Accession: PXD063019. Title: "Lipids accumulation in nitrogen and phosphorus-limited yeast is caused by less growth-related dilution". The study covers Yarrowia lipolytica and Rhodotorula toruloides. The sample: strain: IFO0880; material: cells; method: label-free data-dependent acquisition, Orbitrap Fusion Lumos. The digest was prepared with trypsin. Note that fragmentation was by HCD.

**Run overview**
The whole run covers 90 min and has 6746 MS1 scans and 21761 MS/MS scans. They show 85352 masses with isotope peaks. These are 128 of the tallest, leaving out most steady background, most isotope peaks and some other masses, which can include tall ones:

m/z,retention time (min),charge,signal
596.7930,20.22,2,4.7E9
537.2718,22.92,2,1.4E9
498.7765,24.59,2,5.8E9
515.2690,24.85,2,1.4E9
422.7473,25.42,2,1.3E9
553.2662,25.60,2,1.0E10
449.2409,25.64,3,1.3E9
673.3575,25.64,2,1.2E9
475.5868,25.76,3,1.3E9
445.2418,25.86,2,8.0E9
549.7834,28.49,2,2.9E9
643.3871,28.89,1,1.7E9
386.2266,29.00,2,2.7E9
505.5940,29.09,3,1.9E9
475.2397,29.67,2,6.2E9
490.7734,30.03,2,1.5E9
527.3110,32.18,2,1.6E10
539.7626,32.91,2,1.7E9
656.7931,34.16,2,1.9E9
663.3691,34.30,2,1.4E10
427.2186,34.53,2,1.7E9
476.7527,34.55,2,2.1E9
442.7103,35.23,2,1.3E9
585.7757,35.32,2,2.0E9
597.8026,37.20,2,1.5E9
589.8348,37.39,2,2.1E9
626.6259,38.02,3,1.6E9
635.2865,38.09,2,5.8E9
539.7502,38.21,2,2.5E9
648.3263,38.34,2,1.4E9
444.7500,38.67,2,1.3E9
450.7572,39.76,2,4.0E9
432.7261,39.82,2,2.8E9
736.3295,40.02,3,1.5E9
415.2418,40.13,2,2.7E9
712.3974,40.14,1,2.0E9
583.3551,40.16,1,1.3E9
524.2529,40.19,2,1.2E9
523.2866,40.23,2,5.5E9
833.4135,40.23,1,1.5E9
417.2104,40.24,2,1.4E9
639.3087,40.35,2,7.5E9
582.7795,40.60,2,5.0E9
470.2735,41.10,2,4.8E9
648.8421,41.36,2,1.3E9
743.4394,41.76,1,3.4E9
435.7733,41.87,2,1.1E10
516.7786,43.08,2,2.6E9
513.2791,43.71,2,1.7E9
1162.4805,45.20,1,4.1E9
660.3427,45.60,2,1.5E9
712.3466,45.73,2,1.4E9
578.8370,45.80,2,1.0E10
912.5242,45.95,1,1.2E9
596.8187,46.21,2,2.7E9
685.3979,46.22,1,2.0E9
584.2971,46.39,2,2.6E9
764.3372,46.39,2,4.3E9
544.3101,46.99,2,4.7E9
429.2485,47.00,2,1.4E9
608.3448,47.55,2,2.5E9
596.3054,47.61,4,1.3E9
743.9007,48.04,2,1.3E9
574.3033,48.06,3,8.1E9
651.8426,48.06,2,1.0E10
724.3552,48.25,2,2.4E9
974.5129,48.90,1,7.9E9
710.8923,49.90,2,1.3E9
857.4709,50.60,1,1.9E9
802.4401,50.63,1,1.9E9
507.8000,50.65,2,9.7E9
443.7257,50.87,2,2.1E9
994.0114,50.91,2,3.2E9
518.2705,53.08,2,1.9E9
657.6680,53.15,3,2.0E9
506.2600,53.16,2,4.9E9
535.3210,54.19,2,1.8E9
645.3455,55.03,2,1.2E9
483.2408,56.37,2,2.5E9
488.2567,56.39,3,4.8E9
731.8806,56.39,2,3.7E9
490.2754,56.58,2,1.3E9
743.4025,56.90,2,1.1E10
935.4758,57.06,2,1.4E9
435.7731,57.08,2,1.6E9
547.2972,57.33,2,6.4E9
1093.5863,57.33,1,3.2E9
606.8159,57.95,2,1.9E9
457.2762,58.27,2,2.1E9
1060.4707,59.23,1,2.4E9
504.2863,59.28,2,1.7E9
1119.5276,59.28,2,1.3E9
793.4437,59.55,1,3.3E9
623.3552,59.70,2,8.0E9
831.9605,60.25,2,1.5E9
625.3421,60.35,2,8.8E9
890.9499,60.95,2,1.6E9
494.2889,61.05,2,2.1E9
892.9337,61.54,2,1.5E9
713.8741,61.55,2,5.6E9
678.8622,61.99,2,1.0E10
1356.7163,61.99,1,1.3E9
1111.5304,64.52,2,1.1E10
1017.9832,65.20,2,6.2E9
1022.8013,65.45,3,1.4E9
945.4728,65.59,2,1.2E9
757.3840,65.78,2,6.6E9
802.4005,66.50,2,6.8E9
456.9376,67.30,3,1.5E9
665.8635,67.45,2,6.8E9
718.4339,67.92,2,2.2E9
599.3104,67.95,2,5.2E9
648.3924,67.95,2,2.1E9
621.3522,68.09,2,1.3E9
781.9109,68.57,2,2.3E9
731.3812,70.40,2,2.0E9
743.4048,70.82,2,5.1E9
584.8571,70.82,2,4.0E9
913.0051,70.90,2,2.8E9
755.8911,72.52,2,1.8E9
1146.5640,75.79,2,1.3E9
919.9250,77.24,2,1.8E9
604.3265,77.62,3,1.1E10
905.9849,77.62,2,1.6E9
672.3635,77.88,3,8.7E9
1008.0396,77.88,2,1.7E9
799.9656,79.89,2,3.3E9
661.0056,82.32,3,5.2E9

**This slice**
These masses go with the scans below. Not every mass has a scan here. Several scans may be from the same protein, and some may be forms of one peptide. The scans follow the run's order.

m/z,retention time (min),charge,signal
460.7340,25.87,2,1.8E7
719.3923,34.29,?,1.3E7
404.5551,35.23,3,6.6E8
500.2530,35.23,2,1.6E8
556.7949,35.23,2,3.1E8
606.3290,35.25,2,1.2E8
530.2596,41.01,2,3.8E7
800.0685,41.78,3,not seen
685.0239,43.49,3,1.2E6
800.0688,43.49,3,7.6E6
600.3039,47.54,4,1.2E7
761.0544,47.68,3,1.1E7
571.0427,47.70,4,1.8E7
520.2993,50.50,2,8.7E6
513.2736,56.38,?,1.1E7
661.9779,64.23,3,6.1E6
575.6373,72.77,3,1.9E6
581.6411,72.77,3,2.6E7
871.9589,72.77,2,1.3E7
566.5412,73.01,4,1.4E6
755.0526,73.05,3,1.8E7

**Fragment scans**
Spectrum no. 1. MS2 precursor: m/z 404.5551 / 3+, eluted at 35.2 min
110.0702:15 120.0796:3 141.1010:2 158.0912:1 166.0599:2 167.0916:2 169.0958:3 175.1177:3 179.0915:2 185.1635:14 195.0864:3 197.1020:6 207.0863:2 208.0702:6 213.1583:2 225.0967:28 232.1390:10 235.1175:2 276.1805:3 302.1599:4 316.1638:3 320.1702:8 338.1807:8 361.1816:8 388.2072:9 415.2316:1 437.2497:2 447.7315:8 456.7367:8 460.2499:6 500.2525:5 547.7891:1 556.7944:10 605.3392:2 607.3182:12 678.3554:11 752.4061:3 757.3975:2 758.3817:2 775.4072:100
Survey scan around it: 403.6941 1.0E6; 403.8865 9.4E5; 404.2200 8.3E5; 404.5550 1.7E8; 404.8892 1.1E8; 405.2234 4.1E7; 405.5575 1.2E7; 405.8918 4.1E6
Candidate peptides:
1) VLSHPAFVEGR | 99%
From: Pyruvate carboxylase (FGENESH: predicted gene_9.320, A0A0K3CJJ9)
Explained peaks: 175.12 y1; 232.14 y2; 361.18 y3; 460.25 y4; 607.32 y5; 678.36 y6; 775.41 y7; 388.21 y7^2; 456.74 y8^2; 500.25 y9^2; 556.79 y10^2; 213.16 b2; 437.25 b4; 605.34 b6; 752.41 b7; 158.09 y1-17; 757.40 y7-18; 758.38 y7-17; 447.73 y8-18^2; 547.79 y10-18^2; 185.16 a2; 141.10 internal-PA-28; 169.10 internal-PA; 197.10 internal-SH-28; 207.09 internal-SH-18; 225.10 internal-SH; 235.12 internal-HP; 316.16 internal-PAF; 320.17 internal-LSH-18; 338.18 internal-LSH; 415.23 internal-PAFV; 110.07 immonium H; 120.08 immonium F

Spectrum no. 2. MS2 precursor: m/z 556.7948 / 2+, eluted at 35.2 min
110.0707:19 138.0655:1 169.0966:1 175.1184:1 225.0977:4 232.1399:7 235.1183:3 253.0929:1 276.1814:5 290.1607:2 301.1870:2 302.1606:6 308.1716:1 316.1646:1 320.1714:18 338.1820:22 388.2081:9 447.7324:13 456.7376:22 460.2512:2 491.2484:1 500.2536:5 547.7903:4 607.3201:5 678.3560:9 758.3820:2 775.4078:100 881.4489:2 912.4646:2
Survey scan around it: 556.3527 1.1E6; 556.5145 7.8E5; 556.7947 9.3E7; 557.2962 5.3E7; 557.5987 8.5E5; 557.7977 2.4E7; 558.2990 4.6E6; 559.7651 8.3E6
Compared with scan 1, the neutral mass is about 99.07 Da lighter. The two peak together, so the shorter may have broken off the longer in the ion source. Shared peaks include scan 1's y2, y4, y5, y6, y7, y7^2, y8^2 and y9^2. Moved by the same mass: scan 1's b4 to 338.18 (b3 here).
Candidate peptides:
1) LSHPAFVEGR | 99%
From: Pyruvate carboxylase (FGENESH: predicted gene_9.320, A0A0K3CJJ9)
Explained peaks: 175.12 y1; 232.14 y2; 460.25 y4; 607.32 y5; 678.36 y6; 775.41 y7; 388.21 y7^2; 912.46 y8; 456.74 y8^2; 500.25 y9^2; 338.18 b3; 881.45 b8; 758.38 y7-17; 447.73 y8-18^2; 491.25 y9-18^2; 320.17 b3-18; 547.79 precursor-18^2; 169.10 internal-PA; 225.10 internal-SH; 235.12 internal-HP; 316.16 internal-PAF; 110.07 immonium H

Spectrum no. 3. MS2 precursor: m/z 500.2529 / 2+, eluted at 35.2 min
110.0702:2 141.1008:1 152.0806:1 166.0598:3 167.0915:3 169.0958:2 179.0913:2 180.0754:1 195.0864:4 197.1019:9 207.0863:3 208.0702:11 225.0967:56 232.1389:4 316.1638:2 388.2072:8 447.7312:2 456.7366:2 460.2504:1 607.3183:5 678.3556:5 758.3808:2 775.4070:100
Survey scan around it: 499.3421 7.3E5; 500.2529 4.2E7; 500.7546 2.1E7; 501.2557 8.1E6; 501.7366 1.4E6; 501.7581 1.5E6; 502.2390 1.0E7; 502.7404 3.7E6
Against scan 2, this peptide measures about 113.08 Da lighter. The two peak together, so the shorter may have broken off the longer in the ion source. Shared peaks include that scan's y2, y4, y5, y6, y7, y7^2 and y8^2. Shifted by that mass: scan 2's b3 to 225.10 (b2 here).
Candidate peptides:
1) SHPAFVEGR | 99%
From: Pyruvate carboxylase (FGENESH: predicted gene_9.320, A0A0K3CJJ9)
Explained peaks: 232.14 y2; 460.25 y4; 607.32 y5; 678.36 y6; 775.41 y7; 388.21 y7^2; 456.74 y8^2; 225.10 b2; 758.38 y7-17; 447.73 y8-18^2; 207.09 b2-18; 197.10 a2; 141.10 internal-PA-28; 169.10 internal-PA; 316.16 internal-PAF; 110.07 immonium H

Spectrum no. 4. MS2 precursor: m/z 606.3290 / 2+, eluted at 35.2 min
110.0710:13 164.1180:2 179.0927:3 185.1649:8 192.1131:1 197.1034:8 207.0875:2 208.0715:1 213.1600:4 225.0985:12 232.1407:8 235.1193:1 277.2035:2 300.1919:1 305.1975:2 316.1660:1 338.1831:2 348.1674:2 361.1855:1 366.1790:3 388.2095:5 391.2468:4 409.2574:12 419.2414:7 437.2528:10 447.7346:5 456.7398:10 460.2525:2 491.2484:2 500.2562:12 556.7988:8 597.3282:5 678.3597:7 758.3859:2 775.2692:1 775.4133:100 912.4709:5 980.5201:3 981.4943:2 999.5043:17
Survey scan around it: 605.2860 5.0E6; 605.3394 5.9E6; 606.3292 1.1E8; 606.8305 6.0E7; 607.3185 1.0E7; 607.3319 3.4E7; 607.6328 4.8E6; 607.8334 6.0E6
The same neutral mass as scan 1, at another charge and at about the same time. The peaks in common include that scan's y3, y4, y6, y7, y7^2, y8^2, y9^2 and y10^2.
Candidate peptides:
1) VLSHPAFVEGR | 99%
From: Pyruvate carboxylase (FGENESH: predicted gene_9.320, A0A0K3CJJ9)
Explained peaks: 232.14 y2; 361.19 y3; 460.25 y4; 678.36 y6; 775.41 y7; 388.21 y7^2; 912.47 y8; 456.74 y8^2; 999.50 y9; 500.26 y9^2; 556.80 y10^2; 213.16 b2; 300.19 b3; 437.25 b4; 980.52 b9; 758.39 y7-17; 447.73 y8-18^2; 981.49 y9-18; 491.25 y9-18^2; 419.24 b4-18; 185.16 a2; 409.26 a4; 597.33 precursor-18^2; 197.10 internal-SH-28; 207.09 internal-SH-18; 225.10 internal-SH; 235.12 internal-HP; 316.17 internal-PAF; 338.18 internal-LSH; 110.07 immonium H

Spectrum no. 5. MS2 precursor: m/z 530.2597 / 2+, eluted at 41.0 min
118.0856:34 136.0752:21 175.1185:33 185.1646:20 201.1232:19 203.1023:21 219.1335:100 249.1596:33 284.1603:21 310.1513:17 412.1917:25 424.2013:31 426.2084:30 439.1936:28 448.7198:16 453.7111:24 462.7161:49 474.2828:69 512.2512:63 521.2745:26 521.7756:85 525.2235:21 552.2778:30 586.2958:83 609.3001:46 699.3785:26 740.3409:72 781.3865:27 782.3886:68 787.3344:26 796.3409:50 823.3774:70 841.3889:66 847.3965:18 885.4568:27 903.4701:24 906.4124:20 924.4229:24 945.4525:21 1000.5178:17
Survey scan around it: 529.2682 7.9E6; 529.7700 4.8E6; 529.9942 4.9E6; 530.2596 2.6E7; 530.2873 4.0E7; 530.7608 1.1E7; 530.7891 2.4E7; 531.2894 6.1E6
Candidate peptides:
1) TAHELGMTTV | 99%
From: Pyruvate carboxylase (FGENESH: predicted gene_9.320, A0A0K3CJJ9)
Explained peaks: 118.09 y1; 219.13 y2; 310.15 b3; 439.19 b4; 552.28 b5; 609.30 b6; 740.34 b7; 841.39 b8; 201.12 y2-18; 823.38 b8-18; 412.19 b8-18^2; 924.42 b9-18; 462.72 b9-18^2

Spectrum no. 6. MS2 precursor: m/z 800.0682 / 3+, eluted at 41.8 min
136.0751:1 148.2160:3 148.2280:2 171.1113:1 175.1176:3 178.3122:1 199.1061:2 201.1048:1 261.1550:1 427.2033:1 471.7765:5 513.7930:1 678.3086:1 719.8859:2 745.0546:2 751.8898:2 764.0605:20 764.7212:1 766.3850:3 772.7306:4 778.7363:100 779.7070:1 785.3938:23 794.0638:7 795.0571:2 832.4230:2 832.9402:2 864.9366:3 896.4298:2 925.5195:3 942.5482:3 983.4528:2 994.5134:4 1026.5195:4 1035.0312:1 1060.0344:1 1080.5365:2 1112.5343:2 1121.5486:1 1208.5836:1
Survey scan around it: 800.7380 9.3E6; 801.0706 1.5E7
Candidate peptides:
1) TPMPSRPESPGAM(+15.99)TPSINSLRR | 90%
From: Pyruvate carboxylase (FGENESH: predicted gene_9.320, A0A0K3CJJ9)
Explained peaks: 175.12 y1; 942.55 y8; 471.78 y8^2; 751.89 y14^2; 864.94 y16^2; 1035.03 y19^2; 766.39 y21^3; 199.11 b2; 427.20 b4; 896.43 b8; 983.45 b9; 1208.58 b12; 678.31 b13^2; 1112.53 b21^2; 925.52 y8-17; 513.79 y9-17^2; 719.89 y14-64^2; 832.94 y16-64^2; 1026.52 y19-17^2; 171.11 a2; 778.74 precursor-64^3; 794.06 precursor-18^3

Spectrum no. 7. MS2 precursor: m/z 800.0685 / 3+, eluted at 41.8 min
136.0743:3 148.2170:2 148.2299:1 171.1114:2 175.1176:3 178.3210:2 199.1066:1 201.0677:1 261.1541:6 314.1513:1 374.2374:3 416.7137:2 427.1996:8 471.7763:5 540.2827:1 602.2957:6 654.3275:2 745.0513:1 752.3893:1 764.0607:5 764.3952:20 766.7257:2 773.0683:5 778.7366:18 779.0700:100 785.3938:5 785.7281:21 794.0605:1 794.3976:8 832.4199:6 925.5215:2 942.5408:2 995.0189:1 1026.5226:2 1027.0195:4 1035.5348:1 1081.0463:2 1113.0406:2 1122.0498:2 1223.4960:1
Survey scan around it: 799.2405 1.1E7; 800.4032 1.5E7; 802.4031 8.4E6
Candidate peptides:
1) TPM(+15.99)PSRPESPGAMTPSINSLRR | 50%
2) TPMPSRPESPGAM(+15.99)TPSINSLRR | 10%
From: Pyruvate carboxylase (FGENESH: predicted gene_9.320, A0A0K3CJJ9), if the peptide is right
Explained peaks, assuming the first: 175.12 y1; 942.54 y8; 471.78 y8^2; 1027.02 y19^2; 199.11 b2; 925.52 y8-17; 171.11 a2; 778.74 precursor-64^3; 794.06 precursor-18^3; 794.40 precursor-17^3

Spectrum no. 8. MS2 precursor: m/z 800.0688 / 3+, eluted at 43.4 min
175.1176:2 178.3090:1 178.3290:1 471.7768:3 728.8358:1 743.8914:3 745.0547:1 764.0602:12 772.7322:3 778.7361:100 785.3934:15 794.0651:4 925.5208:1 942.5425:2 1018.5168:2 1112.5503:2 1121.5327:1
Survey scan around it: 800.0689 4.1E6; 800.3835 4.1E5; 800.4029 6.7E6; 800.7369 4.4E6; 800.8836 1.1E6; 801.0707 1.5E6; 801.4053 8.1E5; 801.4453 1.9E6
The same precursor as scan 6, but 2 min later. A modification may sit on another residue here, which would move the fragments between the two sites. Recurring here: scan 6's b21^2, y1, y8 and y8^2.
Candidate peptides:
1) TPM(+15.99)PSRPESPGAMTPSINSLRR | 60%
From: Pyruvate carboxylase (FGENESH: predicted gene_9.320, A0A0K3CJJ9), if the peptide is right
Explained peaks: 175.12 y1; 942.54 y8; 471.78 y8^2; 743.89 y14^2; 728.84 b14^2; 1112.55 b21^2; 925.52 y8-17; 1018.52 y19-17^2; 778.74 precursor-64^3; 794.07 precursor-18^3

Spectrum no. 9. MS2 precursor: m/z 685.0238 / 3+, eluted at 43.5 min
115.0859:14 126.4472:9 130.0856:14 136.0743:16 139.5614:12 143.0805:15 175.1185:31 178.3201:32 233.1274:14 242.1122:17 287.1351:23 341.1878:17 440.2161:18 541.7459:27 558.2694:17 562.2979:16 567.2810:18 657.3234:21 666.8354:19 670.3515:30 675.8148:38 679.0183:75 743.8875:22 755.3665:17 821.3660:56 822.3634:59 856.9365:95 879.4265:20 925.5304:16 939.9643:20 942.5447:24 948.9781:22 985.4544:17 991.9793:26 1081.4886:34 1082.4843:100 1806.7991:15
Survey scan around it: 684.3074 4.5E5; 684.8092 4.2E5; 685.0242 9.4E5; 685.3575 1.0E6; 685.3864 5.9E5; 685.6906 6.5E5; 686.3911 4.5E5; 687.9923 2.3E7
Against scan 6, the neutral mass is about 345.13 Da lighter. Shared peaks include scan 6's y1 and y8. Moved by the same mass, divided by the ion's charge: scan 6's b21^2 to 939.96 (b18^2 here).
Candidate peptides:
1) PSRPESPGAMTPSINSLRR | 90%
From: Pyruvate carboxylase (FGENESH: predicted gene_9.320, A0A0K3CJJ9)
Explained peaks: 175.12 y1; 942.54 y8; 743.89 y14^2; 856.94 y16^2; 341.19 b3; 567.28 b5; 879.43 b9; 440.22 b9^2; 939.96 b18^2; 925.53 y8-17; 679.02 precursor-18^3; 242.11 internal-SPG

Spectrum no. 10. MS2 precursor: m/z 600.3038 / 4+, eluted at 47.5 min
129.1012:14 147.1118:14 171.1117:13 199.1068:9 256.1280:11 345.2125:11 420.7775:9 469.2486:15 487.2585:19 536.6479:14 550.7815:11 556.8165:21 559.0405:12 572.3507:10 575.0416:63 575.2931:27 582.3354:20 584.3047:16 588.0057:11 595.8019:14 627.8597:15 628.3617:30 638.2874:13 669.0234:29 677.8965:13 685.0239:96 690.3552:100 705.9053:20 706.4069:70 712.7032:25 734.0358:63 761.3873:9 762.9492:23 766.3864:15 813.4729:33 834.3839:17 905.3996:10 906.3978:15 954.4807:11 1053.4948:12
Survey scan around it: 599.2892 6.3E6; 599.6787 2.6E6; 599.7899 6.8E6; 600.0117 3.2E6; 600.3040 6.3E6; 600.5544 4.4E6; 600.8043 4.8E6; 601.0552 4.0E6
Candidate peptides:
1) TPMPSRPESPGAM(+15.99)TPSINSLRR | 40%
2) TPM(+15.99)PSRPESPGAMTPSINSLRR | 20%
From: Pyruvate carboxylase (FGENESH: predicted gene_9.320, A0A0K3CJJ9), if the peptide is right
Explained peaks, assuming the first: 690.36 y19^3; 734.04 y20^3; 550.78 y20^4; 766.39 y21^3; 575.04 y21^4; 199.11 b2; 628.36 y5-17; 171.11 a2; 584.30 precursor-64^4; 595.80 precursor-18^4; 575.29 y21^4 iso1

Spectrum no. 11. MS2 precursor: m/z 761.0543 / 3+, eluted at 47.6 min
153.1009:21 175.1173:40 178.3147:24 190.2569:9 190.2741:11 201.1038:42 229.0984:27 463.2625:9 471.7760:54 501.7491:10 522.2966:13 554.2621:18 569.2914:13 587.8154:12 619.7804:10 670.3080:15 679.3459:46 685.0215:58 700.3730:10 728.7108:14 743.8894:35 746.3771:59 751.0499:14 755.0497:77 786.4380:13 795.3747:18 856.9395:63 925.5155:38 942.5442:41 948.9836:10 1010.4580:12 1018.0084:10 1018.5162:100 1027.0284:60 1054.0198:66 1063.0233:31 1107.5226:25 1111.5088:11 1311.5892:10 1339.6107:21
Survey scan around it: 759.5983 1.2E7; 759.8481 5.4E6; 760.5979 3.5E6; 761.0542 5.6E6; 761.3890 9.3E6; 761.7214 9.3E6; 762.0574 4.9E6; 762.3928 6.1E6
Relative to scan 9, the neutral mass is about 228.09 Da heavier. Recurring here: scan 9's y1, y8, y14^2 and y16^2. Shifted by that mass, divided by the ion's charge: scan 9's b3 to 569.29 (b5 here), b5 to 795.37 (b7 here), b9 to 1107.52 (b11 here), b9^2 to 554.26 (b11^2 here), b18^2 to 1054.02 (b20^2 here).
Candidate peptides:
1) PMPSRPESPGAMTPSINSLRR | 90%
From: Pyruvate carboxylase (FGENESH: predicted gene_9.320, A0A0K3CJJ9)
Explained peaks: 175.12 y1; 942.54 y8; 471.78 y8^2; 522.30 y9^2; 587.82 y10^2; 700.37 y13^2; 743.89 y14^2; 856.94 y16^2; 1027.03 y19^2; 685.02 y19^3; 229.10 b2; 569.29 b5; 795.37 b7; 1107.52 b11; 554.26 b11^2; 619.78 b12^2; 1339.61 b13; 670.31 b13^2; 1054.02 b20^2; 925.52 y8-17; 463.26 y8-17^2; 1018.01 y19-18^2; 1018.52 y19-17^2; 201.10 a2; 755.05 precursor-18^3

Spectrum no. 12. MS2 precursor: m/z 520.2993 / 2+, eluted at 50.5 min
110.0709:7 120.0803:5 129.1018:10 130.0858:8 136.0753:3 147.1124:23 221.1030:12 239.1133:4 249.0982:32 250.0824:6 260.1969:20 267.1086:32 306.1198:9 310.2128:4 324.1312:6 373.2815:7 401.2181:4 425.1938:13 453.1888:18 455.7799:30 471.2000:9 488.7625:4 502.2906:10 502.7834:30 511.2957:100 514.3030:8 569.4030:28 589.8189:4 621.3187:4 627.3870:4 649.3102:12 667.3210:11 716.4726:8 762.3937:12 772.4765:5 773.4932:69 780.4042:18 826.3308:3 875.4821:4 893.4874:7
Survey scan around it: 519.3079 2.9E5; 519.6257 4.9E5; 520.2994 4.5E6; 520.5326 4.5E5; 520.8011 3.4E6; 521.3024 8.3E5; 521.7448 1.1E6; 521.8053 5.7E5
Candidate peptides:
1) EHGFPVIIK | 99%
From: Pyruvate carboxylase (FGENESH: predicted gene_9.320, A0A0K3CJJ9)
Explained peaks: 147.11 y1; 260.20 y2; 373.28 y3; 569.40 y5; 716.47 y6; 773.49 y7; 455.78 y8^2; 267.11 b2; 324.13 b3; 471.20 b4; 667.32 b6; 780.40 b7; 893.49 b8; 129.10 y1-18; 130.09 y1-17; 249.10 b2-18; 306.12 b3-18; 453.19 b4-18; 649.31 b6-18; 762.39 b7-18; 875.48 b8-18; 239.11 a2; 511.30 precursor-18^2; 310.21 internal-PVI; 401.22 internal-GFPV; 110.07 immonium H; 120.08 immonium F

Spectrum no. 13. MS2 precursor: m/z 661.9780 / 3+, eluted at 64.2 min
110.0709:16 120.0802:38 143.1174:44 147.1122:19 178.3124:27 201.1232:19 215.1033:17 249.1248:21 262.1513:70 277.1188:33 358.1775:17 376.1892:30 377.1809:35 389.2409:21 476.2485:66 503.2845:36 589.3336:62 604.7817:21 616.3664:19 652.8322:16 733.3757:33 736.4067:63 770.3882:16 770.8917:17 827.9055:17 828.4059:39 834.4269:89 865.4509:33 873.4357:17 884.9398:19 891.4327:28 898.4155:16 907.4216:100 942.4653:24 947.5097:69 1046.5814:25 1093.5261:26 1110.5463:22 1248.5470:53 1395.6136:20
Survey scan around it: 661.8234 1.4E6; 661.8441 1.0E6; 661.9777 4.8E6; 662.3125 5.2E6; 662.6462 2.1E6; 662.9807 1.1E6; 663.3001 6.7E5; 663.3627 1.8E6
Candidate peptides:
1) AVGYRN(+0.98)AGTC(+125.05)EFLVDSR | 90%
From: Pyruvate carboxylase (FGENESH: predicted gene_9.320, A0A0K3CJJ9)
Explained peaks: 262.15 y2; 377.18 y3; 476.25 y4; 589.33 y5; 736.41 y6; 865.45 y7; 1093.53 y8; 907.42 y15^2; 733.38 b7; 891.43 b9; 1248.55 b11; 1395.61 b12; 898.42 y15-18^2; 358.18 b7-18^2; 873.44 b9-18; 143.12 a2; 215.10 internal-VD; 249.12 internal-EF-28; 277.12 internal-EF; 120.08 immonium F

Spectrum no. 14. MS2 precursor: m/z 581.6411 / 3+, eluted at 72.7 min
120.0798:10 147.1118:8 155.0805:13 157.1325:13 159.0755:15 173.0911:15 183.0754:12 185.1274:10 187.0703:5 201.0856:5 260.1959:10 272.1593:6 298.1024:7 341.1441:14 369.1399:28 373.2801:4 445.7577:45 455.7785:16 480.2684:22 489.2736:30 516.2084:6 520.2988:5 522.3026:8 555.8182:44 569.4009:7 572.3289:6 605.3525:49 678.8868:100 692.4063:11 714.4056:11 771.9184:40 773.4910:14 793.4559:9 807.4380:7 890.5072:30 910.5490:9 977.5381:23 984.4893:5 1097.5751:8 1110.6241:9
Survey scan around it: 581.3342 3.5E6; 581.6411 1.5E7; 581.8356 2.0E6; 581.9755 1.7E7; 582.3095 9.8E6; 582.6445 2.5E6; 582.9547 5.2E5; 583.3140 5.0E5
Compared with scan 12, this peptide measures about 703.32 Da heavier. Recurring here: scan 12's y1, y2, y3, y5, y7 and y8^2.
Candidate peptides:
1) EADAFVAEHGFPVIIK | 99%
From: Pyruvate carboxylase (FGENESH: predicted gene_9.320, A0A0K3CJJ9)
Explained peaks: 147.11 y1; 260.20 y2; 373.28 y3; 569.40 y5; 773.49 y7; 910.55 y8; 455.78 y8^2; 520.30 y9^2; 1110.62 y10; 555.82 y10^2; 605.35 y11^2; 678.89 y12^2; 714.41 y13^2; 771.92 y14^2; 807.44 y15^2; 201.09 b2; 183.08 b2-18; 298.10 b3-18; 369.14 b4-18; 516.21 b5-18; 173.09 a2; 159.08 internal-AD-28; 187.07 internal-AD; 120.08 immonium F
Probably mixed in: ALSPTGLSLFR (2+, m/z 581.33): 185.13 b2; 272.16 b3; 522.30 y4; 692.41 y6; 793.46 y7; 890.51 y8; 977.54 y9

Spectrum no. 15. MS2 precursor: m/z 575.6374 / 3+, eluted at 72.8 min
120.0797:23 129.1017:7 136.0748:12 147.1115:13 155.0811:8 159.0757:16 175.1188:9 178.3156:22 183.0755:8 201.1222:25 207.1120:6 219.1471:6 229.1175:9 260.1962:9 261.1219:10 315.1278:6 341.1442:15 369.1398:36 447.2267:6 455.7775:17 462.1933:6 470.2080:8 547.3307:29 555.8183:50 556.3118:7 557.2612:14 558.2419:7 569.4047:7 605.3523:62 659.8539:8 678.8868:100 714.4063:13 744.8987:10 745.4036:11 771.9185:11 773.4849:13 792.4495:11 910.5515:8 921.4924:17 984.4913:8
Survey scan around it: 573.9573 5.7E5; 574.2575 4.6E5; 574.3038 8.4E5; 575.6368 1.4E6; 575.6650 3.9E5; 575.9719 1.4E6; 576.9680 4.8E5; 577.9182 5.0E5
Compared with scan 14, the neutral mass is about 18.01 Da lighter. Shared peaks include that scan's y7, y8, y8^2, y10^2, y11^2, y12^2, y13^2 and y14^2. Moved by the same mass: that scan's b2 to 183.08.
Candidate peptides:
1) (-18.01)-EADAFVAEHGFPVIIK | 75%
From: Pyruvate carboxylase (FGENESH: predicted gene_9.320, A0A0K3CJJ9), if the peptide is right
Explained peaks: 147.11 y1; 260.20 y2; 569.40 y5; 773.48 y7; 910.55 y8; 455.78 y8^2; 555.82 y10^2; 605.35 y11^2; 678.89 y12^2; 714.41 y13^2; 771.92 y14^2; 183.08 b2; 369.14 b4; 129.10 y1-18; 155.08 a2; 341.14 a4; 447.23 internal-FVAE; 120.08 immonium F

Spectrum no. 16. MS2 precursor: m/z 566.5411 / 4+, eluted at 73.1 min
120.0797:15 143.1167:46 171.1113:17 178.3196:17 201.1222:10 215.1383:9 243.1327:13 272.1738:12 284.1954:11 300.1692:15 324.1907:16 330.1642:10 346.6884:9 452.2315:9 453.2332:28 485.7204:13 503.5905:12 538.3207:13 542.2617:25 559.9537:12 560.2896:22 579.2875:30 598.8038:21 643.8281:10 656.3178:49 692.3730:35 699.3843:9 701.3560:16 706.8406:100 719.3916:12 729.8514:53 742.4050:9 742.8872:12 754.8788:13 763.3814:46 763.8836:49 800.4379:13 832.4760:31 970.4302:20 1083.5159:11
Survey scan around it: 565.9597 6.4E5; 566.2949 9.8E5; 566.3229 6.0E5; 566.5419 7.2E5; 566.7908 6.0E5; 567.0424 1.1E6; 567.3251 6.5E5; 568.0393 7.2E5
Candidate peptides:
1) HIEAQLIGDSEGNVVHLFER | 90%
From: Pyruvate carboxylase (FGENESH: predicted gene_9.320, A0A0K3CJJ9)
Explained peaks: 800.44 y6; 643.83 y11^2; 729.85 y13^2; 579.29 b5; 692.37 b6; 346.69 b6^2; 120.08 immonium F

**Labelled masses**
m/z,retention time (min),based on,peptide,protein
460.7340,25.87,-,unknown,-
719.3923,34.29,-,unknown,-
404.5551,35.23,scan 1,VLSHPAFVEGR,Pyruvate carboxylase (A0A0K3CJJ9)
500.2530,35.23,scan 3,SHPAFVEGR,Pyruvate carboxylase (A0A0K3CJJ9)
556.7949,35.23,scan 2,LSHPAFVEGR,Pyruvate carboxylase (A0A0K3CJJ9)
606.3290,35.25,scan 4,VLSHPAFVEGR,Pyruvate carboxylase (A0A0K3CJJ9)
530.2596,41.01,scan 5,TAHELGMTTV,Pyruvate carboxylase (A0A0K3CJJ9)
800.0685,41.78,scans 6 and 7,TPMPSRPESPGAM(+15.99)TPSINSLRR,Pyruvate carboxylase (A0A0K3CJJ9)
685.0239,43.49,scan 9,PSRPESPGAMTPSINSLRR,Pyruvate carboxylase (A0A0K3CJJ9)
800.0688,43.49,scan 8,TPM(+15.99)PSRPESPGAMTPSINSLRR (uncertain),"Pyruvate carboxylase (A0A0K3CJJ9), if the peptide is right"
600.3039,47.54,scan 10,TPMPSRPESPGAM(+15.99)TPSINSLRR (only a guess),"Pyruvate carboxylase (A0A0K3CJJ9), if the peptide is right"
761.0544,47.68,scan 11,PMPSRPESPGAMTPSINSLRR,Pyruvate carboxylase (A0A0K3CJJ9)
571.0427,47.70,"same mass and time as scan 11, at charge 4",PMPSRPESPGAMTPSINSLRR,Pyruvate carboxylase (A0A0K3CJJ9)
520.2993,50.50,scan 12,EHGFPVIIK,Pyruvate carboxylase (A0A0K3CJJ9)
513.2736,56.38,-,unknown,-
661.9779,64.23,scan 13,AVGYRN(+0.98)AGTC(+125.05)EFLVDSR,Pyruvate carboxylase (A0A0K3CJJ9)
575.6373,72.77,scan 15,(-18.01)-EADAFVAEHGFPVIIK (uncertain),"Pyruvate carboxylase (A0A0K3CJJ9), if the peptide is right"
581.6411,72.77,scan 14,EADAFVAEHGFPVIIK,Pyruvate carboxylase (A0A0K3CJJ9)
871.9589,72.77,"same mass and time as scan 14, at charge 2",EADAFVAEHGFPVIIK,Pyruvate carboxylase (A0A0K3CJJ9)
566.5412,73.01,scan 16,HIEAQLIGDSEGNVVHLFER,Pyruvate carboxylase (A0A0K3CJJ9)
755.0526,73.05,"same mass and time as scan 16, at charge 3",HIEAQLIGDSEGNVVHLFER,Pyruvate carboxylase (A0A0K3CJJ9)

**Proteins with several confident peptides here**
- Scans 1, 2, 3, 4, 5, 6, 9, 11, 12, 13, 14 and 16: 11 peptides of Pyruvate carboxylase (FGENESH: predicted gene_9.320, A0A0K3CJJ9). These scans cover residues 10-31, 56-65, 180-195, 245-264, 302-318 and 465-475 of its 1190 residues. Scans 7, 8, 10 and 15 may belong here too.